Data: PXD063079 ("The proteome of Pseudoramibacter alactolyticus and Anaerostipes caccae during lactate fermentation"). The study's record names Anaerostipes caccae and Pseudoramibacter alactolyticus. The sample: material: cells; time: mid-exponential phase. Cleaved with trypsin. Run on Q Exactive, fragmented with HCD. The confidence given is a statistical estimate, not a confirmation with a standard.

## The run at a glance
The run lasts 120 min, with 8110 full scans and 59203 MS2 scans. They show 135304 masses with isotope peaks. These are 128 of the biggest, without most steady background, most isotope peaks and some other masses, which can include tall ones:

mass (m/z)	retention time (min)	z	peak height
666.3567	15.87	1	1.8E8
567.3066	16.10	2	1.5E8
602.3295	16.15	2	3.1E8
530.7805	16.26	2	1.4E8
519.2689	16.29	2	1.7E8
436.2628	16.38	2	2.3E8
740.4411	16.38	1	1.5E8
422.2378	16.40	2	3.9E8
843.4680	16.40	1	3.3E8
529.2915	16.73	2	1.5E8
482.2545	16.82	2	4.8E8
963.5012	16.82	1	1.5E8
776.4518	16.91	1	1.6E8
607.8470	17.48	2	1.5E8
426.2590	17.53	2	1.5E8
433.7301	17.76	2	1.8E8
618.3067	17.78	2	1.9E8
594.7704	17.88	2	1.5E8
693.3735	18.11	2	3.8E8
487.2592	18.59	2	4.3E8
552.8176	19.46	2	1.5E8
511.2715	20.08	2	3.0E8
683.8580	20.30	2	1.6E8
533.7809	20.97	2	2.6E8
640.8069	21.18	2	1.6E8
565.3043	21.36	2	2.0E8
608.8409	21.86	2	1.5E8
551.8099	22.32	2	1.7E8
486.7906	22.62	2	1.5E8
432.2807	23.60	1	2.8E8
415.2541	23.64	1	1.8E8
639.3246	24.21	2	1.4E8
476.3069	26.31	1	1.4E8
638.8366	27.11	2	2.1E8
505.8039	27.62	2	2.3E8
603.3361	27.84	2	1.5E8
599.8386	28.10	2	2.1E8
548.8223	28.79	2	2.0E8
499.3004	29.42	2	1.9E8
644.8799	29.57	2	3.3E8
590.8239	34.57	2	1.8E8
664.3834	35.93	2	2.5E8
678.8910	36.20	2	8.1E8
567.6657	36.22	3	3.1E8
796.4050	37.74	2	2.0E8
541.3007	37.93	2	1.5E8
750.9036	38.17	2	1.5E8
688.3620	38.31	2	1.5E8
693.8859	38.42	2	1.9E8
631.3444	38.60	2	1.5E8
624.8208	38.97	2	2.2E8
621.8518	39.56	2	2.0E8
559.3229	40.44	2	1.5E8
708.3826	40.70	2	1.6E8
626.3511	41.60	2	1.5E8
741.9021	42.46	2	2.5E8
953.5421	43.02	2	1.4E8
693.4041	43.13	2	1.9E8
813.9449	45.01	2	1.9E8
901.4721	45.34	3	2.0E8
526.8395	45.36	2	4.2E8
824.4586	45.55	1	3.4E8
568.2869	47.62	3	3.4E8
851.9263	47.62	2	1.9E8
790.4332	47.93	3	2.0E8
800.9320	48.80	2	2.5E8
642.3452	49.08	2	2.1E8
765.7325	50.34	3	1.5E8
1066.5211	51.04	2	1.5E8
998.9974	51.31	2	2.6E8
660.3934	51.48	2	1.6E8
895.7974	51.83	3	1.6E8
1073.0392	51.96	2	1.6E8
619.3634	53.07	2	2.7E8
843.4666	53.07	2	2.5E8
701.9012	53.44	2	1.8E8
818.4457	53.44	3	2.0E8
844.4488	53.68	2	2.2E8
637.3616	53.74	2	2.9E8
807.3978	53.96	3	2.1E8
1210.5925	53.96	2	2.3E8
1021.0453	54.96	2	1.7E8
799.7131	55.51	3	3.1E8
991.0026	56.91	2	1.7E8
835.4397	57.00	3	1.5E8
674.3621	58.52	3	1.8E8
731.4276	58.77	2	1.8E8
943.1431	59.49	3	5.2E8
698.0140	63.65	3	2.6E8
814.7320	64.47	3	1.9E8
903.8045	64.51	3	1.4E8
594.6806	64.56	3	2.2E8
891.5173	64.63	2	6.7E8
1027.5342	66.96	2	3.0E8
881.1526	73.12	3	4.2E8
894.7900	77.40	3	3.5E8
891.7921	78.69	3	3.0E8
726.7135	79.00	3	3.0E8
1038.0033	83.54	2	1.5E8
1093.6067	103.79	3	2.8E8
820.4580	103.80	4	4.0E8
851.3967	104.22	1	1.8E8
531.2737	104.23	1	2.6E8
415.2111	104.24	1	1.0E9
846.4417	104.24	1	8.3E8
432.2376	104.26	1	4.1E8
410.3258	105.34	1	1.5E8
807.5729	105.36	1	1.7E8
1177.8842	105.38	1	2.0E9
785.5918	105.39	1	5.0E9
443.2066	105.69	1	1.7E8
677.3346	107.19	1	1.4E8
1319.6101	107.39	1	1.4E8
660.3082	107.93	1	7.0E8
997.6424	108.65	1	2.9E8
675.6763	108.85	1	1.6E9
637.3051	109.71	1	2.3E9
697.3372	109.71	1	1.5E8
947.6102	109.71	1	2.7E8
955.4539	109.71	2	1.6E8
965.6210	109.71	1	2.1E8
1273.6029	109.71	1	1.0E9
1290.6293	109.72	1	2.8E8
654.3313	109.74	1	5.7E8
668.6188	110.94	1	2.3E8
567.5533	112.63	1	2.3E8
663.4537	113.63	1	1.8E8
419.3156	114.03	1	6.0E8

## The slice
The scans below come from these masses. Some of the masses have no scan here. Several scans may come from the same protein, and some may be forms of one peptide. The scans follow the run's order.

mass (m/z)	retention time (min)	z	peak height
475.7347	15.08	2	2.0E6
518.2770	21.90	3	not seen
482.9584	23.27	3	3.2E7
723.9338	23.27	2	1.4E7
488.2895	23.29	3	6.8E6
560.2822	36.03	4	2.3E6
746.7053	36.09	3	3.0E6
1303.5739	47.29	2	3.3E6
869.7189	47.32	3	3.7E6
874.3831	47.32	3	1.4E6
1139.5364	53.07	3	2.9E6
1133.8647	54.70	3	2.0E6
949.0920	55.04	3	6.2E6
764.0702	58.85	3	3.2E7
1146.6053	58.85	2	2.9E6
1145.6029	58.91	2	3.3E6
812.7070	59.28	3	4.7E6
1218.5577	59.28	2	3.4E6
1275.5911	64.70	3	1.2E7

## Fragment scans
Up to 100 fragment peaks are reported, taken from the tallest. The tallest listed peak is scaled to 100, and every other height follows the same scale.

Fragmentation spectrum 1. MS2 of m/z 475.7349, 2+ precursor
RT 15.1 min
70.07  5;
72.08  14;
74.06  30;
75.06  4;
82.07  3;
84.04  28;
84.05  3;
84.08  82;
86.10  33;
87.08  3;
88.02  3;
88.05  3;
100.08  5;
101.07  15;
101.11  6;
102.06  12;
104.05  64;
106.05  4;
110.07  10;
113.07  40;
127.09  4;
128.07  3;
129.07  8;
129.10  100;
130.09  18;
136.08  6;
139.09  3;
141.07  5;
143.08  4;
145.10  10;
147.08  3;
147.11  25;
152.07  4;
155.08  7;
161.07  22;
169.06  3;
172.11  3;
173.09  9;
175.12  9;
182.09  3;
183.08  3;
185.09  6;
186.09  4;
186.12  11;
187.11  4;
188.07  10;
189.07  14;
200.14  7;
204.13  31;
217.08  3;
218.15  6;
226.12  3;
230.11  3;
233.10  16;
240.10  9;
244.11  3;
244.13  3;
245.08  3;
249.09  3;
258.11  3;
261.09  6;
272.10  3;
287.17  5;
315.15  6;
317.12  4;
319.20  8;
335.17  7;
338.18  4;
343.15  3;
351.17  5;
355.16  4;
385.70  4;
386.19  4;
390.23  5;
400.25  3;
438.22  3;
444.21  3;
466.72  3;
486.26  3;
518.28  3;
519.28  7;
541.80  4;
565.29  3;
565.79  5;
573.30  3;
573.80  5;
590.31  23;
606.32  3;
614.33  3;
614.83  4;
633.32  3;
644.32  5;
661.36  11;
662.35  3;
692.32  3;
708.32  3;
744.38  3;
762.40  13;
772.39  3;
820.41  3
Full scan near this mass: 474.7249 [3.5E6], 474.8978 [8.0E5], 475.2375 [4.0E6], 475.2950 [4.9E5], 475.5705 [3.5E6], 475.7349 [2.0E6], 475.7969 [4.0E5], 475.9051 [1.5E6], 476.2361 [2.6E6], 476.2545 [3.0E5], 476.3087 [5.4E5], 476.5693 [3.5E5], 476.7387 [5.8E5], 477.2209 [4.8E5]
Match: GMTAAEATAK
Match confidence: 0.99
Other possibilities: nothing close
Explained peaks: [(74.06, "Imm-T"), (84.04, "Imm-E-H2O"), (84.08, "Imm-K-NH3"), (101.11, "Imm-K"), (102.06, "Imm-E"), (104.05, "Imm-M"), (129.10, "y1-H2O"), (130.09, "y1-NH3"), (147.11, "y1"), (161.07, "a2"), (189.07, "b2"), (200.14, "y2-H2O"), (218.15, "y2"), (226.12, "internal TAA-H2O"), (244.13, "internal TAA"), (272.10, "b3-H2O"), (319.20, "y3"), (343.15, "b4-H2O"), (390.23, "y4"), (438.22, "y9-H2O^2"), (466.72, "prec-H2O^2"), (519.28, "y5"), (590.31, "y6"), (644.32, "y7-NH3"), (661.36, "y7"), (744.38, "y8-H2O"), (762.40, "y8")]

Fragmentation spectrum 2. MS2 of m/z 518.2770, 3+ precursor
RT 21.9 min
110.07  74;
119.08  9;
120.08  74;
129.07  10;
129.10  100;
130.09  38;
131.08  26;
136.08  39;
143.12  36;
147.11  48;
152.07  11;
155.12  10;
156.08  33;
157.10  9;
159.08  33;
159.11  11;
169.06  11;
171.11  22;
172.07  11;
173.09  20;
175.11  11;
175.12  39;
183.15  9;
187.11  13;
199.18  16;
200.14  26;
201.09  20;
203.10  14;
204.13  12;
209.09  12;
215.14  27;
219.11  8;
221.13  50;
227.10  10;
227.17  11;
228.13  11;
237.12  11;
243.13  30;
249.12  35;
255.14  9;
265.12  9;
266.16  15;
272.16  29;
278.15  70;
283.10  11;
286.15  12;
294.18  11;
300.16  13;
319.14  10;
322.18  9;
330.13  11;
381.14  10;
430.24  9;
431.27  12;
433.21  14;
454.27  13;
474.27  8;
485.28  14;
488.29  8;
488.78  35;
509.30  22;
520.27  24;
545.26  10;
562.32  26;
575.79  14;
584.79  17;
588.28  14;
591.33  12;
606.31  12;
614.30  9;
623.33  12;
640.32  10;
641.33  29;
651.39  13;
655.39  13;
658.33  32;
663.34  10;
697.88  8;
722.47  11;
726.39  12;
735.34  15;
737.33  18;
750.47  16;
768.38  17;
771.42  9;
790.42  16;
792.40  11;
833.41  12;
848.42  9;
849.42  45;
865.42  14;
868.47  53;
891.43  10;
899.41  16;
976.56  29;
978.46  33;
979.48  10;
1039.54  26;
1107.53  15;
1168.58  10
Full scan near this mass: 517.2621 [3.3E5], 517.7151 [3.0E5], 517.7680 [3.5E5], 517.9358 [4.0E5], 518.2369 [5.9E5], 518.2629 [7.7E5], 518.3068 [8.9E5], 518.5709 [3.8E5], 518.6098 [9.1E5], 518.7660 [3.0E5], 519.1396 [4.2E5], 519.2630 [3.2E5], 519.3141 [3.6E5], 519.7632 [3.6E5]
Match: TGILEGNPLHKDMK
Match confidence: 0.99
Other possibilities: nothing close
Explained peaks: [(110.07, "Imm-H"), (129.10, "y1-H2O"), (130.09, "y1-NH3"), (131.08, "a2"), (147.11, "y1"), (159.08, "b2"), (272.16, "b3"), (278.15, "y2"), (300.16, "internal LEG"), (520.27, "y9^2"), (575.79, "y10-H2O^2"), (584.79, "y10^2"), (591.33, "internal PLHKD"), (640.32, "y5-H2O"), (641.33, "y11^2"), (658.33, "y5"), (697.88, "y12^2"), (726.39, "y13^2"), (771.42, "y6"), (868.47, "y7"), (1039.54, "y9"), (1168.58, "y10")]

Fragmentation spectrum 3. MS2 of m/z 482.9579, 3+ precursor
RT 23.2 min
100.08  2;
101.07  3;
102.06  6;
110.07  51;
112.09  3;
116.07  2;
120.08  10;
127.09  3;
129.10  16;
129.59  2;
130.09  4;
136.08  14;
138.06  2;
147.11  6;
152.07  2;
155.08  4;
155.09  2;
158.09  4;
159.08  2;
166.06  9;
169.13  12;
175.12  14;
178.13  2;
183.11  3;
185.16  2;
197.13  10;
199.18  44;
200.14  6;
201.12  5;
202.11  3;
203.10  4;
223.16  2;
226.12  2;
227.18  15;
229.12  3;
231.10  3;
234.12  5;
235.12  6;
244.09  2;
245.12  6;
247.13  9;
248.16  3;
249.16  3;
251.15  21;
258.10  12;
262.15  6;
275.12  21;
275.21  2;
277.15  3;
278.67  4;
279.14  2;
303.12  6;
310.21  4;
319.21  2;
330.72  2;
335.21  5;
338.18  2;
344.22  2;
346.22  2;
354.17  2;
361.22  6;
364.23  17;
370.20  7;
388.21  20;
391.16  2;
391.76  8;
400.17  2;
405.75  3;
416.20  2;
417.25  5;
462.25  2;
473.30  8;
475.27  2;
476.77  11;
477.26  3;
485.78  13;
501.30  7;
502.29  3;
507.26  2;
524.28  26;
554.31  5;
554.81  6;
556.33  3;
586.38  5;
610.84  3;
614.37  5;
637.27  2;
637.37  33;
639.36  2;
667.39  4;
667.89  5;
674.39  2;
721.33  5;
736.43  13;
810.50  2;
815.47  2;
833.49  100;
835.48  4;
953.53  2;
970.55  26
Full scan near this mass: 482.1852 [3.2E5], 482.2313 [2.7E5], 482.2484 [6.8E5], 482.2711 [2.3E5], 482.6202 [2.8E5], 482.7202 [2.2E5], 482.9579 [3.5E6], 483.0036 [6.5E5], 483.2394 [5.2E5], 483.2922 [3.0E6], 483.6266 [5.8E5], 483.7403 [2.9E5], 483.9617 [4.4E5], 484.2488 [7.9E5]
Match: ILIHHPVIYVSR
Match confidence: 0.99
Other possibilities: nothing close
Explained peaks: [(110.07, "Imm-H"), (112.09, "Imm-R-NH3"), (136.08, "Imm-Y"), (158.09, "y1-NH3"), (169.13, "internal PV-CO"), (175.12, "y1"), (197.13, "internal PV"), (199.18, "a2"), (223.16, "internal IH-CO"), (227.18, "b2"), (235.12, "internal HP"), (245.12, "y2-NH3"), (247.13, "internal HH-CO"), (249.16, "internal IY-CO"), (251.15, "internal IH"), (262.15, "y2"), (275.12, "internal HH"), (277.15, "internal IY"), (310.21, "internal PVI"), (361.22, "y3"), (364.23, "internal LIH"), (388.21, "internal IHH"), (405.75, "b7^2"), (417.25, "y7^2"), (476.77, "y8-H2O^2"), (477.26, "y8-NH3^2"), (485.78, "y8^2"), (501.30, "internal LIHH"), (524.28, "y4"), (554.31, "y9^2"), (554.81, "y9^2 isotope"), (586.38, "a5"), (610.84, "y10^2"), (614.37, "b5"), (637.37, "y5"), (667.39, "y11^2"), (667.89, "y11^2 isotope"), (736.43, "y6"), (810.50, "b7"), (815.47, "y7-H2O"), (833.49, "y7"), (953.53, "y8-NH3"), (970.55, "y8")]

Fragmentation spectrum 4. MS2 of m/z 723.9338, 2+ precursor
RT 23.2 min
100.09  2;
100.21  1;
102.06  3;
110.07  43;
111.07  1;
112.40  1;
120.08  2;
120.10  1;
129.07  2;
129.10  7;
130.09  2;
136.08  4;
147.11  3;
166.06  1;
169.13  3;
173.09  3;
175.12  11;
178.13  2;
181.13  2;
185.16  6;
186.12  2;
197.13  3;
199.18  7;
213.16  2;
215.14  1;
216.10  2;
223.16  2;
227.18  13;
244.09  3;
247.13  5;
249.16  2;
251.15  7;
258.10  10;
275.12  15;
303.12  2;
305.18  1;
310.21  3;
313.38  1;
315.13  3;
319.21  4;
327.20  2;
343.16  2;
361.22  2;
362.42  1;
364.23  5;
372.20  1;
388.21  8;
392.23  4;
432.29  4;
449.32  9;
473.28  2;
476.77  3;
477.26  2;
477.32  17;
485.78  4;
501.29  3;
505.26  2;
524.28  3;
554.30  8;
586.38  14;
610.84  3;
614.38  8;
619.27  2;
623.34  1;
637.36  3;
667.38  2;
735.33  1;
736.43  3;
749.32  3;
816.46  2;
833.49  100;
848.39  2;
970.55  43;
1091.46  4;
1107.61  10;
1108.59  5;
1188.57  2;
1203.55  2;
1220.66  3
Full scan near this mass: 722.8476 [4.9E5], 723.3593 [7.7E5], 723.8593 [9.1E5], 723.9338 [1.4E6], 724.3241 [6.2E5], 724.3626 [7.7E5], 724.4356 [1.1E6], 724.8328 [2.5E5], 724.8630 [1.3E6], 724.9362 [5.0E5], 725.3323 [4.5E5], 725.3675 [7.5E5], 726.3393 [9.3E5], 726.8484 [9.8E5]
The same neutral mass as scan 3, at another charge and at about the same time. Recurring here: that scan's y5, y6, y7, y8, y8^2, y9^2, y10^2 and y11^2.
Match: ILIHHPVIYVSR
Match confidence: 0.99
Other possibilities: nothing close
Explained peaks: [(110.07, "Imm-H"), (136.08, "Imm-Y"), (169.13, "internal PV-CO"), (175.12, "y1"), (185.16, "internal VI-CO"), (197.13, "internal PV"), (199.18, "a2"), (213.16, "internal VI"), (223.16, "internal IH-CO"), (227.18, "b2"), (247.13, "internal HH-CO"), (251.15, "internal IH"), (275.12, "internal HH"), (310.21, "internal PVI"), (361.22, "y3"), (364.23, "internal LIH"), (388.21, "internal IHH"), (449.32, "a4"), (473.28, "internal PVIY"), (476.77, "y8-H2O^2"), (477.26, "y8-NH3^2"), (477.32, "b4"), (485.78, "y8^2"), (501.29, "internal LIHH"), (524.28, "y4"), (554.30, "y9^2"), (586.38, "a5"), (610.84, "y10^2"), (614.38, "b5"), (637.36, "y5"), (667.38, "y11^2"), (736.43, "y6"), (816.46, "y7-NH3"), (833.49, "y7"), (970.55, "y8"), (1107.61, "y9")]

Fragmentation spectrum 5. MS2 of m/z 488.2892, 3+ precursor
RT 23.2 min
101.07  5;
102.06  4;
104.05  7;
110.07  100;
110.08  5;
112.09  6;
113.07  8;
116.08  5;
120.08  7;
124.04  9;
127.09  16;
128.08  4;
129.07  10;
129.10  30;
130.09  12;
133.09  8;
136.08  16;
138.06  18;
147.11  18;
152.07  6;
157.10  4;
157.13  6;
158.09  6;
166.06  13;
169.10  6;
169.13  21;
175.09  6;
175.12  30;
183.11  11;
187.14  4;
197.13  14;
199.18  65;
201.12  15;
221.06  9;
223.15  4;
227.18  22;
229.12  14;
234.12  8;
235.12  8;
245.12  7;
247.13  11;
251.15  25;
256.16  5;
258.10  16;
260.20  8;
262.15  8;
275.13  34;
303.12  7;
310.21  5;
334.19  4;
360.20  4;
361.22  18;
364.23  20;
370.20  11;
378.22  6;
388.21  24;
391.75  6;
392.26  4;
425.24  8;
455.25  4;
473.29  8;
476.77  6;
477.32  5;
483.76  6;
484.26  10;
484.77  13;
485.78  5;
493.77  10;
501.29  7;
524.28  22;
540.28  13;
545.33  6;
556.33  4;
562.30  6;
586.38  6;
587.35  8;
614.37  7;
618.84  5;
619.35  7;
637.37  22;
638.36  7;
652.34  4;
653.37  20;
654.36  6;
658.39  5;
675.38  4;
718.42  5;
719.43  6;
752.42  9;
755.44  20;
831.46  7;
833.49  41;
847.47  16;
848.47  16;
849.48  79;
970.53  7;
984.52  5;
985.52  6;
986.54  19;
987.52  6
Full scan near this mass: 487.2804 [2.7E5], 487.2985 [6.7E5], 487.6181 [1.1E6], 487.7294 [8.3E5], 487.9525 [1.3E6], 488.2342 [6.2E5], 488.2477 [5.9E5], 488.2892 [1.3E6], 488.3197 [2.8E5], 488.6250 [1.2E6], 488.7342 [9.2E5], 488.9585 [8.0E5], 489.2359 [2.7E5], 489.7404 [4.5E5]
Compared with scan 4, the neutral mass is about 15.99 Da heavier. Recurring here: that scan's b2, b4, b5, y1, y3, y4 and y5. Shifted by that mass, divided by the ion's charge: scan 4's y7 to 849.48, y8 to 986.54, y8^2 to 493.77, y9^2 to 562.30, y10^2 to 618.84.
Match: ILIHHP[Oxidation]VIYVSR
Match confidence: 0.60
Other possibilities: something else - 0.40
Explained peaks: [(110.07, "Imm-H"), (112.09, "Imm-R-NH3"), (136.08, "Imm-Y"), (158.09, "y1-NH3"), (175.12, "y1"), (199.18, "a2"), (227.18, "b2"), (245.12, "y2-NH3"), (262.15, "y2"), (360.20, "y6-NH3^2"), (361.22, "y3"), (364.23, "internal LIH"), (388.21, "internal IHH"), (425.24, "y7^2"), (477.32, "b4"), (484.77, "y8-H2O^2"), (493.77, "y8^2"), (501.29, "internal LIHH"), (524.28, "y4"), (562.30, "y9^2"), (586.38, "a5"), (614.37, "b5"), (618.84, "y10^2"), (619.35, "y5-H2O"), (637.37, "y5"), (675.38, "y11^2"), (718.42, "y6-H2O"), (831.46, "y7-H2O"), (849.48, "y7"), (986.54, "y8")]

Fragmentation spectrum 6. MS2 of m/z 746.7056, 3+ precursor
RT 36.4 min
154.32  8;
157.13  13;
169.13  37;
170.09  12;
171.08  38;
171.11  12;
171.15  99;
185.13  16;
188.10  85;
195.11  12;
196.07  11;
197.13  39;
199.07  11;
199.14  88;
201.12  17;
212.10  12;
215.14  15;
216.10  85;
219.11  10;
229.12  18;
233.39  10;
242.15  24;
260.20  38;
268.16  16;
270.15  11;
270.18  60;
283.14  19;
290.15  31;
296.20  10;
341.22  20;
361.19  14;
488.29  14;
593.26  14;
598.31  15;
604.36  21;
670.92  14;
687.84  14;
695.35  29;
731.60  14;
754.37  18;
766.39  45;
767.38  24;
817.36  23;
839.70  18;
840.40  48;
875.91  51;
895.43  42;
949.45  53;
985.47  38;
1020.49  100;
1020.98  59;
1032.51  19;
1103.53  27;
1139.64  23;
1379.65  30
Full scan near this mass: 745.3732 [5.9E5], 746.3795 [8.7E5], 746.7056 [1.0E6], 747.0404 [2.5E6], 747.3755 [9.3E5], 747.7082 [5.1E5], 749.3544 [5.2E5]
Match: VVAAFAGDKFEAHEAGC[Carbamidomethyl]AFLK
Match confidence: 0.99
Other possibilities: nothing close
Explained peaks: [(171.11, "internal VA"), (171.15, "a2"), (199.14, "b2"), (219.11, "internal AF"), (242.15, "internal VAA"), (260.20, "y2"), (270.18, "b3"), (290.15, "internal AAF"), (341.22, "b4"), (361.19, "internal AAFA"), (488.29, "b5"), (695.35, "y6"), (754.37, "y13^2"), (766.39, "y7"), (840.40, "y15^2"), (875.91, "y16^2"), (895.43, "y8"), (949.45, "y17^2"), (1020.49, "y19^2"), (1032.51, "y9"), (1103.53, "y10"), (1379.65, "y12")]

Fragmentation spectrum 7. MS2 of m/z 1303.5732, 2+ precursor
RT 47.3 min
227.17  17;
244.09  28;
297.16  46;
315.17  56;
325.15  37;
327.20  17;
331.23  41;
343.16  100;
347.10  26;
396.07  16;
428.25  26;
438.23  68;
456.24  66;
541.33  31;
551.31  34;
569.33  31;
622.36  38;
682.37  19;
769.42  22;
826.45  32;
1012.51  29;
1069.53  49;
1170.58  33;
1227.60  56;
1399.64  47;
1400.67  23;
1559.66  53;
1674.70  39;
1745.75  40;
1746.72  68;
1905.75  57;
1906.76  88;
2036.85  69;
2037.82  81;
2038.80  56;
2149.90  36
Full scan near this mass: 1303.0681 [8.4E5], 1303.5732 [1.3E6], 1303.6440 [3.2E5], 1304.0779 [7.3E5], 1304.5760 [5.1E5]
Match: EGGVIIMC[Carbamidomethyl]ADC[Carbamidomethyl]GDGTGGEGFYQALK via the M+1 peak
Match confidence: 0.99
Other possibilities: nothing close
Explained peaks: [(227.17, "internal II"), (244.09, "b3"), (315.17, "a4"), (325.15, "b4-H2O"), (327.20, "internal GGVI"), (331.23, "y3"), (343.16, "b4"), (347.10, "internal C[Carbamidomethyl]AD"), (428.25, "a5"), (438.23, "b5-H2O"), (456.24, "b5"), (541.33, "a6"), (551.31, "b6-H2O"), (569.33, "b6"), (622.36, "y5"), (682.37, "b7-H2O"), (769.42, "y6"), (826.45, "y7"), (1012.51, "y9"), (1069.53, "y10"), (1170.58, "y11"), (1227.60, "y12"), (1399.64, "y14"), (1559.66, "y15"), (1674.70, "y16"), (1745.75, "y17"), (1905.75, "y18"), (1906.76, "y18 isotope"), (2149.90, "y20")]

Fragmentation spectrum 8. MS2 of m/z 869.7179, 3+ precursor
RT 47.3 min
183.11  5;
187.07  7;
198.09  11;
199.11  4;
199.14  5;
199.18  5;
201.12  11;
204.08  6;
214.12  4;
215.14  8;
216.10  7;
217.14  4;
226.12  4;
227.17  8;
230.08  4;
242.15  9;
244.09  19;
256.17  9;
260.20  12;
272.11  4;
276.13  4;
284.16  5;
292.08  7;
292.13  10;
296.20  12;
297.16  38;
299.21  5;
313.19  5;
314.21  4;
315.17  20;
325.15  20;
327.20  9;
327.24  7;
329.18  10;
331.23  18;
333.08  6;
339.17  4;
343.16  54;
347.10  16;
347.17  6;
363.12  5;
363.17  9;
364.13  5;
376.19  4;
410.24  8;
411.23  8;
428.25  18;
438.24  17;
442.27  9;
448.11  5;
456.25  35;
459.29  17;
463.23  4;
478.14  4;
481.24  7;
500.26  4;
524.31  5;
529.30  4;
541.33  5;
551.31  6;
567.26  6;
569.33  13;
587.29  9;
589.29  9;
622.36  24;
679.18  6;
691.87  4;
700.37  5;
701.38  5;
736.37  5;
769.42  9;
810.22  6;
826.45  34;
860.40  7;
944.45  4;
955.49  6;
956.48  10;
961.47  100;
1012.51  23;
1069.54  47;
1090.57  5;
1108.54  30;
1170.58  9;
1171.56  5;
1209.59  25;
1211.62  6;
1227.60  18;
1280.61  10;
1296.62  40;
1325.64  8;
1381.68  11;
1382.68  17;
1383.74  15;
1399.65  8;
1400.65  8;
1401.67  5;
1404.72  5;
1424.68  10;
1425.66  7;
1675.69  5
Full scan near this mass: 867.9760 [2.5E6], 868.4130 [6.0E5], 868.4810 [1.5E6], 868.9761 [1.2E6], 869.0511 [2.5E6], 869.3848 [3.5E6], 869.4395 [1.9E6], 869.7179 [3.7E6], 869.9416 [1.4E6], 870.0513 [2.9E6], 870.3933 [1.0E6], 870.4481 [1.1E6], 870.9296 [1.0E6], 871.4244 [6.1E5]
Match: EGGVIIMC[Carbamidomethyl]ADC[Carbamidomethyl]GDGTGGEGFYQALK via the M+2 peak
Match confidence: 0.99
Other possibilities: nothing close
Explained peaks: [(187.07, "b2"), (214.12, "internal GGV"), (216.10, "a3"), (230.08, "internal GDG"), (244.09, "b3"), (260.20, "y2"), (313.19, "internal QAL"), (314.21, "y3-NH3"), (315.17, "a4"), (325.15, "b4-H2O"), (327.20, "internal GGVI"), (331.23, "y3"), (333.08, "internal DC[Carbamidomethyl]G"), (343.16, "b4"), (347.10, "internal C[Carbamidomethyl]AD"), (363.12, "internal MC[Carbamidomethyl]A"), (363.17, "internal YQA"), (428.25, "a5"), (438.24, "b5-H2O"), (442.27, "y4-NH3"), (448.11, "internal DC[Carbamidomethyl]GD"), (456.25, "b5"), (459.29, "y4"), (478.14, "internal MC[Carbamidomethyl]AD"), (541.33, "a6"), (551.31, "b6-H2O"), (569.33, "b6"), (622.36, "y5"), (700.37, "b7"), (769.42, "y6"), (826.45, "y7"), (860.40, "b8"), (955.49, "y8"), (1012.51, "y9"), (1069.54, "y10"), (1170.58, "y11"), (1209.59, "y12-H2O"), (1227.60, "y12"), (1399.65, "y14"), (1400.65, "y14 isotope")]

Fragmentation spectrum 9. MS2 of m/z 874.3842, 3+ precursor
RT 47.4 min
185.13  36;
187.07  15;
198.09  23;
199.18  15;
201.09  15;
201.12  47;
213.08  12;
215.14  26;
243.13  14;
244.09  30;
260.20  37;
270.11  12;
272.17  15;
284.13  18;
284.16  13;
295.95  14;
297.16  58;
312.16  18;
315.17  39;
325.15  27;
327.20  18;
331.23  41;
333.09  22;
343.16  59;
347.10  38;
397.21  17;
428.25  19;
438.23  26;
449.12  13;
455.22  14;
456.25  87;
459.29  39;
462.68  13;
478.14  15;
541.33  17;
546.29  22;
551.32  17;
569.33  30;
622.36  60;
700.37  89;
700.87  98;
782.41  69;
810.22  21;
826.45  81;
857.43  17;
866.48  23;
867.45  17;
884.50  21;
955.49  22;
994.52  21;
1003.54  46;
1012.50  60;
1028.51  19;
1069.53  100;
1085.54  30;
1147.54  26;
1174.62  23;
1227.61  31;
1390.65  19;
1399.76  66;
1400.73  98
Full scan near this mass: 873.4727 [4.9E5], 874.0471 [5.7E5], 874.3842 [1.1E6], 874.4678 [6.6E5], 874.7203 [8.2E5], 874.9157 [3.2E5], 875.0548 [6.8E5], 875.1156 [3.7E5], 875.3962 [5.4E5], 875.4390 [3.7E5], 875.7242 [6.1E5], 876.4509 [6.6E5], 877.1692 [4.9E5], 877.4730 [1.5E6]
Match: EGGVIIM[Oxidation]C[Carbamidomethyl]ADC[Carbamidomethyl]GDGTGGEGFYQALK
Match confidence: 0.99
Other possibilities: nothing close
Explained peaks: [(187.07, "b2"), (244.09, "b3"), (260.20, "y2"), (315.17, "a4"), (325.15, "b4-H2O"), (327.20, "internal GGVI"), (331.23, "y3"), (333.09, "internal DC[Carbamidomethyl]G"), (343.16, "b4"), (347.10, "internal C[Carbamidomethyl]AD"), (428.25, "a5"), (438.23, "b5-H2O"), (456.25, "b5"), (459.29, "y4"), (541.33, "a6"), (551.32, "b6-H2O"), (569.33, "b6"), (622.36, "y5"), (826.45, "y7"), (955.49, "y8"), (1012.50, "y9"), (1069.53, "y10"), (1227.61, "y12")]

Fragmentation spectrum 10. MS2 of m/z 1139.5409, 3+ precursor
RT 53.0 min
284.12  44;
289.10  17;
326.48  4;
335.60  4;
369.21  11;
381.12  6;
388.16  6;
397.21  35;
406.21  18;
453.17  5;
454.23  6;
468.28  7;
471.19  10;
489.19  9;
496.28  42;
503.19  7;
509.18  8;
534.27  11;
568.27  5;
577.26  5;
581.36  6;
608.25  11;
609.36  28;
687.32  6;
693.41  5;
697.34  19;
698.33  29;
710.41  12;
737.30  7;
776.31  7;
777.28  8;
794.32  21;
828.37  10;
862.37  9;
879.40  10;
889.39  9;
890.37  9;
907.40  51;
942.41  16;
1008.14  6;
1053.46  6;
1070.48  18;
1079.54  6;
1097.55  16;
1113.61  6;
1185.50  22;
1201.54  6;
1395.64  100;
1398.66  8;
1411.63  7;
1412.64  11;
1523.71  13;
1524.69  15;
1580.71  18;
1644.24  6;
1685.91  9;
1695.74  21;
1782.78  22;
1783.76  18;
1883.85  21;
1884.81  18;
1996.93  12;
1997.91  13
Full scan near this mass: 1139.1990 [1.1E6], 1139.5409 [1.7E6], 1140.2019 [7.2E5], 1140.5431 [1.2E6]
Match: GYC[Carbamidomethyl]QVDAIP[Oxidation]ADIVITSNGGAPLDQNMYQC[Carbamidomethyl]VK via the M+3 peak
Match confidence: 0.99
Other possibilities: nothing close
Explained peaks: [(289.10, "internal C[Carbamidomethyl]Q"), (369.21, "internal AIP[Oxidation]A"), (381.12, "b3"), (397.21, "internal APLD"), (406.21, "y3"), (454.23, "internal PLDQ"), (503.19, "internal C[Carbamidomethyl]QVD"), (509.18, "b4"), (534.27, "y4"), (568.27, "internal PLDQN"), (608.25, "b5"), (697.34, "y5"), (698.33, "y11^2"), (776.31, "b7-H2O"), (777.28, "b7-NH3"), (794.32, "b7"), (828.37, "y6"), (879.40, "a8"), (889.39, "b8-H2O"), (890.37, "b8-NH3"), (907.40, "b8"), (942.41, "y7"), (1053.46, "y8-NH3"), (1070.48, "y8"), (1185.50, "y9"), (1395.64, "y11"), (1523.71, "y13"), (1580.71, "y14")]

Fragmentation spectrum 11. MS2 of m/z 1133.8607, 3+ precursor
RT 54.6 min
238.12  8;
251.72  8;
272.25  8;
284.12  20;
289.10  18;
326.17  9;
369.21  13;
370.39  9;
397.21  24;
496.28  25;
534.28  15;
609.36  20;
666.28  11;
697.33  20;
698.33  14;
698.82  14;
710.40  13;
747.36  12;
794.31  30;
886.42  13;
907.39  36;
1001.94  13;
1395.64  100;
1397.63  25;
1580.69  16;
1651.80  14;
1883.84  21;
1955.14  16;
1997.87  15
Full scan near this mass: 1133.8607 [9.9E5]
Match: GYC[Carbamidomethyl]QVDAIPADIVITSN[Deamidated]GGAPLDQNMYQC[Carbamidomethyl]VK via the M+1 peak
Match confidence: 0.60
Other possibilities: something else - 0.40
Explained peaks: [(284.12, "internal PAD"), (289.10, "internal C[Carbamidomethyl]Q"), (326.17, "internal PLD"), (397.21, "internal DAIP"), (496.28, "internal PADIV"), (534.28, "y4"), (609.36, "internal PADIVI"), (697.33, "y5"), (698.33, "y11^2"), (794.31, "b7"), (907.39, "b8"), (1395.64, "y11"), (1580.69, "y14"), (1883.84, "y17")]

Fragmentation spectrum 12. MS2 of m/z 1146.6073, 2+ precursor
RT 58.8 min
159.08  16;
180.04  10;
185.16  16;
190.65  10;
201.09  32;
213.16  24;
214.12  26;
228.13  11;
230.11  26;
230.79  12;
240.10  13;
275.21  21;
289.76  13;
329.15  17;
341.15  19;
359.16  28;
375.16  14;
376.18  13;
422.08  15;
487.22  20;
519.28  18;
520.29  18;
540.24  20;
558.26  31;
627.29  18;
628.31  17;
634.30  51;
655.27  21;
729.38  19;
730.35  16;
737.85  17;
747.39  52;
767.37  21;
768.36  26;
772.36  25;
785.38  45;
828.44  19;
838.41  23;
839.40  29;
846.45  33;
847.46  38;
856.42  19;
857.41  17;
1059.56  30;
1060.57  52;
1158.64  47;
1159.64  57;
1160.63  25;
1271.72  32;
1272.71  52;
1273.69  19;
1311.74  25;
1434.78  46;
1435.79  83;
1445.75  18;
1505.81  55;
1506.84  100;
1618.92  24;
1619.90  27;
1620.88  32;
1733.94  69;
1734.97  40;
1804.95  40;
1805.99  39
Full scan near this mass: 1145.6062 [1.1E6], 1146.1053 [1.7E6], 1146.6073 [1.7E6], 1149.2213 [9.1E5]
Match: SAAEQANLAYIVNVVIDEDKK via the M+2 peak
Match confidence: 0.99
Other possibilities: nothing close
Explained peaks: [(159.08, "b2"), (185.16, "internal IV-CO"), (201.09, "internal AE"), (213.16, "internal IV"), (214.12, "internal VN"), (228.13, "internal NL"), (230.11, "b3"), (275.21, "y2"), (329.15, "internal AEQ"), (341.15, "b4-H2O"), (359.16, "b4"), (487.22, "b5"), (519.28, "y4"), (540.24, "b6-H2O"), (558.26, "b6"), (634.30, "y5"), (655.27, "b7-NH3"), (729.38, "y6-H2O"), (730.35, "y6-NH3"), (747.39, "y6"), (767.37, "b8-H2O"), (768.36, "b8-NH3"), (785.38, "b8"), (828.44, "y7-H2O"), (838.41, "b9-H2O"), (839.40, "b9-NH3"), (846.45, "y7"), (847.46, "y7 isotope"), (856.42, "b9"), (1059.56, "y9"), (1158.64, "y10"), (1159.64, "y10 isotope"), (1271.72, "y11"), (1272.71, "y11 isotope"), (1434.78, "y12"), (1435.79, "y12 isotope"), (1505.81, "y13"), (1618.92, "y14")]

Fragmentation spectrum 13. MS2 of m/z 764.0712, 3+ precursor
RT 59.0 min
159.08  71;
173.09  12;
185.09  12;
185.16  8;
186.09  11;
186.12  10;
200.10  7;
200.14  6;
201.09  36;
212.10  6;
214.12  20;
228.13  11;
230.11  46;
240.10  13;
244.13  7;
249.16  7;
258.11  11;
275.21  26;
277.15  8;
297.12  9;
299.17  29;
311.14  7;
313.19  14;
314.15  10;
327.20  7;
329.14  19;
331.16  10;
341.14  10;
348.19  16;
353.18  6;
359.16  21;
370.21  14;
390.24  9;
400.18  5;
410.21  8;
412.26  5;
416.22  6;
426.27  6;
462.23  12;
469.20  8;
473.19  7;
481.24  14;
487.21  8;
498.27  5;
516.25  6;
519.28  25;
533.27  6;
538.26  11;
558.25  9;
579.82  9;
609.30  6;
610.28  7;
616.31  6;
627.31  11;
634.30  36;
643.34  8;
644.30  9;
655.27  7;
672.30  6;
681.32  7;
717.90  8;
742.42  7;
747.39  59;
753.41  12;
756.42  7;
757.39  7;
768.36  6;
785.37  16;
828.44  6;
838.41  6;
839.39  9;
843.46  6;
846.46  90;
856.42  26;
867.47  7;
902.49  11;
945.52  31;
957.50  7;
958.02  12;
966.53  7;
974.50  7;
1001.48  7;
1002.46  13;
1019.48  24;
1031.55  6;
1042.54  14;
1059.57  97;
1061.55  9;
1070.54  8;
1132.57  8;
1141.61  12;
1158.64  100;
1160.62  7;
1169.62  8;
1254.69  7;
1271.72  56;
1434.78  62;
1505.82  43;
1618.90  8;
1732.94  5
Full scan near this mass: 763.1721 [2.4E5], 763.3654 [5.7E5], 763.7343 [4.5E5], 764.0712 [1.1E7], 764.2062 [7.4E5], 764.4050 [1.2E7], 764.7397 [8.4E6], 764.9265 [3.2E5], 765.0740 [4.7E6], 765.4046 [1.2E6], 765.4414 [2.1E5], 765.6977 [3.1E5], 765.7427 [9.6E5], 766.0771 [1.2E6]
Match: SAAEQANLAYIVNVVIDEDKK
Match confidence: 0.99
Other possibilities: nothing close
Explained peaks: [(159.08, "b2"), (173.09, "internal AE-CO"), (186.09, "internal AN"), (186.12, "internal VN-CO"), (200.10, "internal QA"), (200.14, "internal NL-CO"), (201.09, "internal AE"), (212.10, "b3-H2O"), (214.12, "internal VN"), (228.13, "internal NL"), (230.11, "b3"), (240.10, "internal EQ-H2O"), (244.13, "internal DK"), (249.16, "internal YI-CO"), (258.11, "internal EQ"), (275.21, "y2"), (277.15, "internal YI"), (299.17, "internal ANL"), (311.14, "internal AEQ-H2O"), (313.19, "internal VNV"), (314.15, "internal QAN"), (327.20, "internal IVN"), (329.14, "internal AEQ"), (331.16, "a4"), (341.14, "b4-H2O"), (348.19, "internal LAY"), (359.16, "b4"), (370.21, "internal ANLA"), (390.24, "y3"), (400.18, "internal AAEQ"), (412.26, "internal VNVV"), (426.27, "internal IVNV"), (462.23, "internal NLAY"), (469.20, "b5-H2O"), (473.19, "internal IDED"), (487.21, "b5"), (519.28, "y4"), (558.25, "b6"), (579.82, "y10^2"), (634.30, "y5"), (644.30, "a7"), (655.27, "b7-NH3"), (672.30, "b7"), (717.90, "y12^2"), (747.39, "y6"), (753.41, "y13^2"), (768.36, "b8-NH3"), (785.37, "b8"), (828.44, "y7-H2O"), (838.41, "b9-H2O"), (839.39, "b9-NH3"), (846.46, "y7"), (856.42, "b9"), (902.49, "y16^2"), (945.52, "y8"), (958.02, "y17-NH3^2"), (966.53, "y17^2"), (1001.48, "b10-H2O"), (1002.46, "b10-NH3"), (1019.48, "b10"), (1042.54, "y9-NH3"), (1059.57, "y9"), (1132.57, "b11"), (1141.61, "y10-NH3"), (1158.64, "y10"), (1254.69, "y11-NH3"), (1271.72, "y11"), (1434.78, "y12"), (1505.82, "y13"), (1618.90, "y14"), (1732.94, "y15")]

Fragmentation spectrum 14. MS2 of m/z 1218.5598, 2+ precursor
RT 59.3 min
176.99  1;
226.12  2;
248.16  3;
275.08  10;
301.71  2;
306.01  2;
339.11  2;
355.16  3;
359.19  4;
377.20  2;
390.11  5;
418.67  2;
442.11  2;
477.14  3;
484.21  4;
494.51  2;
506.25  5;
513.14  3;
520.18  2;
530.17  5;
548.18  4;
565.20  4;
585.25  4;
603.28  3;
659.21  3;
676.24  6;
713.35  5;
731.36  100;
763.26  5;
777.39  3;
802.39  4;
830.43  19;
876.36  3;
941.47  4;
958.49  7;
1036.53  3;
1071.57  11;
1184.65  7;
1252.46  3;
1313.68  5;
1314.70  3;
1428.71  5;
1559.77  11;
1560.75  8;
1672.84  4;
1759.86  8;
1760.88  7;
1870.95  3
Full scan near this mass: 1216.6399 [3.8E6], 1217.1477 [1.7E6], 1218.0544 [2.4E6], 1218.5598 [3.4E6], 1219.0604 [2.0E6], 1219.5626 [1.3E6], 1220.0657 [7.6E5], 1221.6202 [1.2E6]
Match: NC[Carbamidomethyl]DSAQSLMDEILQVPQEETK via the M+1 peak
Match confidence: 0.99
Other possibilities: nothing close
Explained peaks: [(226.12, "internal PQ"), (248.16, "y2"), (275.08, "b2"), (355.16, "internal PQE"), (359.19, "y3-H2O"), (377.20, "y3"), (390.11, "b3"), (477.14, "b4"), (484.21, "internal PQEE"), (506.25, "y4"), (520.18, "a5"), (530.17, "b5-H2O"), (548.18, "b5"), (585.25, "internal PQEET"), (659.21, "b6-NH3"), (676.24, "b6"), (713.35, "y6-H2O"), (731.36, "y6"), (763.26, "b7"), (830.43, "y7"), (876.36, "b8"), (941.47, "y8-NH3"), (958.49, "y8"), (1071.57, "y9"), (1184.65, "y10"), (1313.68, "y11"), (1428.71, "y12"), (1559.77, "y13"), (1672.84, "y14"), (1759.86, "y15")]

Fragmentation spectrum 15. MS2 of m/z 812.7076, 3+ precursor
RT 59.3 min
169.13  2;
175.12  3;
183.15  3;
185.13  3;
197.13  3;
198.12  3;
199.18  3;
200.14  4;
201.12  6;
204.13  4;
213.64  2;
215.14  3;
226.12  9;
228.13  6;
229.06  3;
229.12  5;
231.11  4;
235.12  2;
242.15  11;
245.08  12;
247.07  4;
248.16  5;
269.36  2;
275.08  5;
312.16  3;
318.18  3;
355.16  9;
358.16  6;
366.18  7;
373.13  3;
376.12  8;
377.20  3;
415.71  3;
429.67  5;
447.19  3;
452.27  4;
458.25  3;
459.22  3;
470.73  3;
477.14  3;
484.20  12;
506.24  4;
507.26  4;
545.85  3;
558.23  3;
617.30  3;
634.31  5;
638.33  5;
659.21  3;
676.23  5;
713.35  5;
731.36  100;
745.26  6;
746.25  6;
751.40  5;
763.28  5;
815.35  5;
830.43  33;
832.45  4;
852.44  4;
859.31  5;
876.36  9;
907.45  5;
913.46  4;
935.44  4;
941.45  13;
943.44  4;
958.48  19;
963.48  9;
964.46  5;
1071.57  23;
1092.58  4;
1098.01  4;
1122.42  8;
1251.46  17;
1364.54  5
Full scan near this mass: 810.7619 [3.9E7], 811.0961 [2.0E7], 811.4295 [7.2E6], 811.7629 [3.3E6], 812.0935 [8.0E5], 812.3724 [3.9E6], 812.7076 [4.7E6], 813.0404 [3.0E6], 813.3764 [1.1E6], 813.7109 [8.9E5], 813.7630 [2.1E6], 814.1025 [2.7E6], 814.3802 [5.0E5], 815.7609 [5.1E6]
Match: NC[Carbamidomethyl]DSAQSLMDEILQVPQEETK via the M+1 peak
Match confidence: 0.99
Other possibilities: nothing close
Explained peaks: [(197.13, "internal VP"), (198.12, "internal PQ-CO"), (200.14, "internal QV-CO"), (201.12, "internal SL"), (226.12, "internal PQ"), (228.13, "internal QV"), (242.15, "internal LQ"), (245.08, "internal DE"), (247.07, "internal MD"), (248.16, "y2"), (275.08, "b2"), (355.16, "internal PQE"), (366.18, "y6^2"), (376.12, "internal MDE"), (377.20, "y3"), (415.71, "y7^2"), (470.73, "y8-H2O^2"), (477.14, "b4"), (484.20, "internal PQEE"), (506.24, "y4"), (634.31, "y5"), (659.21, "b6-NH3"), (676.23, "b6"), (713.35, "y6-H2O"), (731.36, "y6"), (745.26, "b7-H2O"), (763.28, "b7"), (830.43, "y7"), (859.31, "b8-NH3"), (876.36, "b8"), (941.45, "y8-NH3"), (958.48, "y8"), (1071.57, "y9"), (1122.42, "b10"), (1251.46, "b11"), (1364.54, "b12")]

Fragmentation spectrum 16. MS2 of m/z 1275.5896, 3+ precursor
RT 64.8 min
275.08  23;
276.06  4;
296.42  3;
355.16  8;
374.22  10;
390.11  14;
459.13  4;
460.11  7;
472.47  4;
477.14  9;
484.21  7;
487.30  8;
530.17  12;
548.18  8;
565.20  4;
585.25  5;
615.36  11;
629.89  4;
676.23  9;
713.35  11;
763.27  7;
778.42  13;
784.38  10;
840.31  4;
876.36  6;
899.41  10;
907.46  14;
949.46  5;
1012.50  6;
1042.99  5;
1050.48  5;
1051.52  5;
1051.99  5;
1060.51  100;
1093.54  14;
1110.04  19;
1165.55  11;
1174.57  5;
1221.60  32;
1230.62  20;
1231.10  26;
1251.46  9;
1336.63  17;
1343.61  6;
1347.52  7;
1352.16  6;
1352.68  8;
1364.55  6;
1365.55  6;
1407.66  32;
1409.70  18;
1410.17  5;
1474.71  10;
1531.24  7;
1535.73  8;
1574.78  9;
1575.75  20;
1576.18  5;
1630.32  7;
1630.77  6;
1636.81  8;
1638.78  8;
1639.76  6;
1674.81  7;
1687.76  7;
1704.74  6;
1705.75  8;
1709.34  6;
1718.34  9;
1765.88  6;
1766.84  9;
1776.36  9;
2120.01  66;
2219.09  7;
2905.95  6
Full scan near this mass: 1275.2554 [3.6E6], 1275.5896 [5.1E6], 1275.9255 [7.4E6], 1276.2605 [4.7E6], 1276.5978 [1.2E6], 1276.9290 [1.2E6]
Match: NC[Carbamidomethyl]DSAQSLMDEILQVPQEETKADQWEYQIQAR via the M+1 peak
Match confidence: 0.85
Other possibilities: NC[Carbamidomethyl]DSAQSLMDEILQ[Deamidated]VPQEETKADQWEYQIQAR - 0.15
Explained peaks, assuming the first: [(275.08, "b2"), (276.06, "internal C[Carbamidomethyl]D"), (355.16, "internal PQE"), (374.22, "y3"), (390.11, "b3"), (459.13, "b4-H2O"), (460.11, "b4-NH3"), (477.14, "b4"), (484.21, "internal PQEE"), (487.30, "y4"), (530.17, "b5-H2O"), (548.18, "b5"), (585.25, "internal PQEET"), (615.36, "y5"), (676.23, "b6"), (713.35, "internal PQEETK"), (763.27, "b7"), (778.42, "y6"), (876.36, "b8"), (907.46, "y7"), (1051.52, "y17-H2O^2"), (1051.99, "y17-NH3^2"), (1060.51, "y17^2"), (1093.54, "y8"), (1110.04, "y18^2"), (1165.55, "y19-NH3^2"), (1221.60, "y9"), (1230.62, "y20^2"), (1251.46, "b11"), (1336.63, "y10"), (1347.52, "b12-NH3"), (1364.55, "b12"), (1365.55, "b12 isotope"), (1407.66, "y11"), (1474.71, "y24^2"), (1531.24, "y25^2"), (1535.73, "y12"), (1574.78, "y26^2"), (1636.81, "y13"), (1638.78, "y27^2"), (1687.76, "b15-NH3"), (1704.74, "b15"), (1705.75, "b15 isotope"), (1709.34, "y29-NH3^2"), (1765.88, "y14"), (1766.84, "y30-NH3^2"), (2120.01, "y17"), (2219.09, "y18")]

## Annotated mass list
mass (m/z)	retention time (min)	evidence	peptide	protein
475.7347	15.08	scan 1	GMTAAEATAK	Uncharacterized protein (E6MHQ0)
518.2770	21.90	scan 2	TGILEGNPLHKDMK	Uncharacterized protein (E6MHQ0)
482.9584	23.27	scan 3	ILIHHPVIYVSR	Uncharacterized protein (E6MHQ0)
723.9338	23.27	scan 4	ILIHHPVIYVSR	Uncharacterized protein (E6MHQ0)
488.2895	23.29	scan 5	ILIHHP[Oxidation]VIYVSR (uncertain)	Uncharacterized protein (E6MHQ0), if the peptide is right
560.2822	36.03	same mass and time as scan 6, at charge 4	VVAAFAGDKFEAHEAGC[Carbamidomethyl]AFLK	Uncharacterized protein (E6MHQ0)
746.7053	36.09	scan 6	VVAAFAGDKFEAHEAGC[Carbamidomethyl]AFLK	Uncharacterized protein (E6MHQ0)
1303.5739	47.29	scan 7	EGGVIIMC[Carbamidomethyl]ADC[Carbamidomethyl]GDGTGGEGFYQALK via the M+1 peak	Uncharacterized protein (E6MHQ0)
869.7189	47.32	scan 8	EGGVIIMC[Carbamidomethyl]ADC[Carbamidomethyl]GDGTGGEGFYQALK via the M+2 peak	Uncharacterized protein (E6MHQ0)
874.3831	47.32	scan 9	EGGVIIM[Oxidation]C[Carbamidomethyl]ADC[Carbamidomethyl]GDGTGGEGFYQALK	Uncharacterized protein (E6MHQ0)
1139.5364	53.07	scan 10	GYC[Carbamidomethyl]QVDAIP[Oxidation]ADIVITSNGGAPLDQNMYQC[Carbamidomethyl]VK via the M+3 peak	Uncharacterized protein (E6MHQ0)
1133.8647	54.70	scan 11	GYC[Carbamidomethyl]QVDAIPADIVITSN[Deamidated]GGAPLDQNMYQC[Carbamidomethyl]VK via the M+1 peak (uncertain)	Uncharacterized protein (E6MHQ0), if the peptide is right
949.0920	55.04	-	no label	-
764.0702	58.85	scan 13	SAAEQANLAYIVNVVIDEDKK	Uncharacterized protein (E6MHQ0)
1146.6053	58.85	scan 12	SAAEQANLAYIVNVVIDEDKK via the M+2 peak	Uncharacterized protein (E6MHQ0)
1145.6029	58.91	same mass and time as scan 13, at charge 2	SAAEQANLAYIVNVVIDEDKK	Uncharacterized protein (E6MHQ0)
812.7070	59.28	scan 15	NC[Carbamidomethyl]DSAQSLMDEILQVPQEETK via the M+1 peak	Uncharacterized protein (E6MHQ0)
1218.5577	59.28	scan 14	NC[Carbamidomethyl]DSAQSLMDEILQVPQEETK via the M+1 peak	Uncharacterized protein (E6MHQ0)
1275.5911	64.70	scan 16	NC[Carbamidomethyl]DSAQSLMDEILQVPQEETKADQWEYQIQAR via the M+1 peak	Uncharacterized protein (E6MHQ0)

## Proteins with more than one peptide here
- Scans 1, 2, 3, 4, 6, 7, 8, 9, 10, 12, 13, 14, 15 and 16: 9 peptides of Uncharacterized protein (HMP0721_1535, E6MHQ0). These scans cover residues 211-376 of its 426 residues. Scans 5 and 11 may belong here too.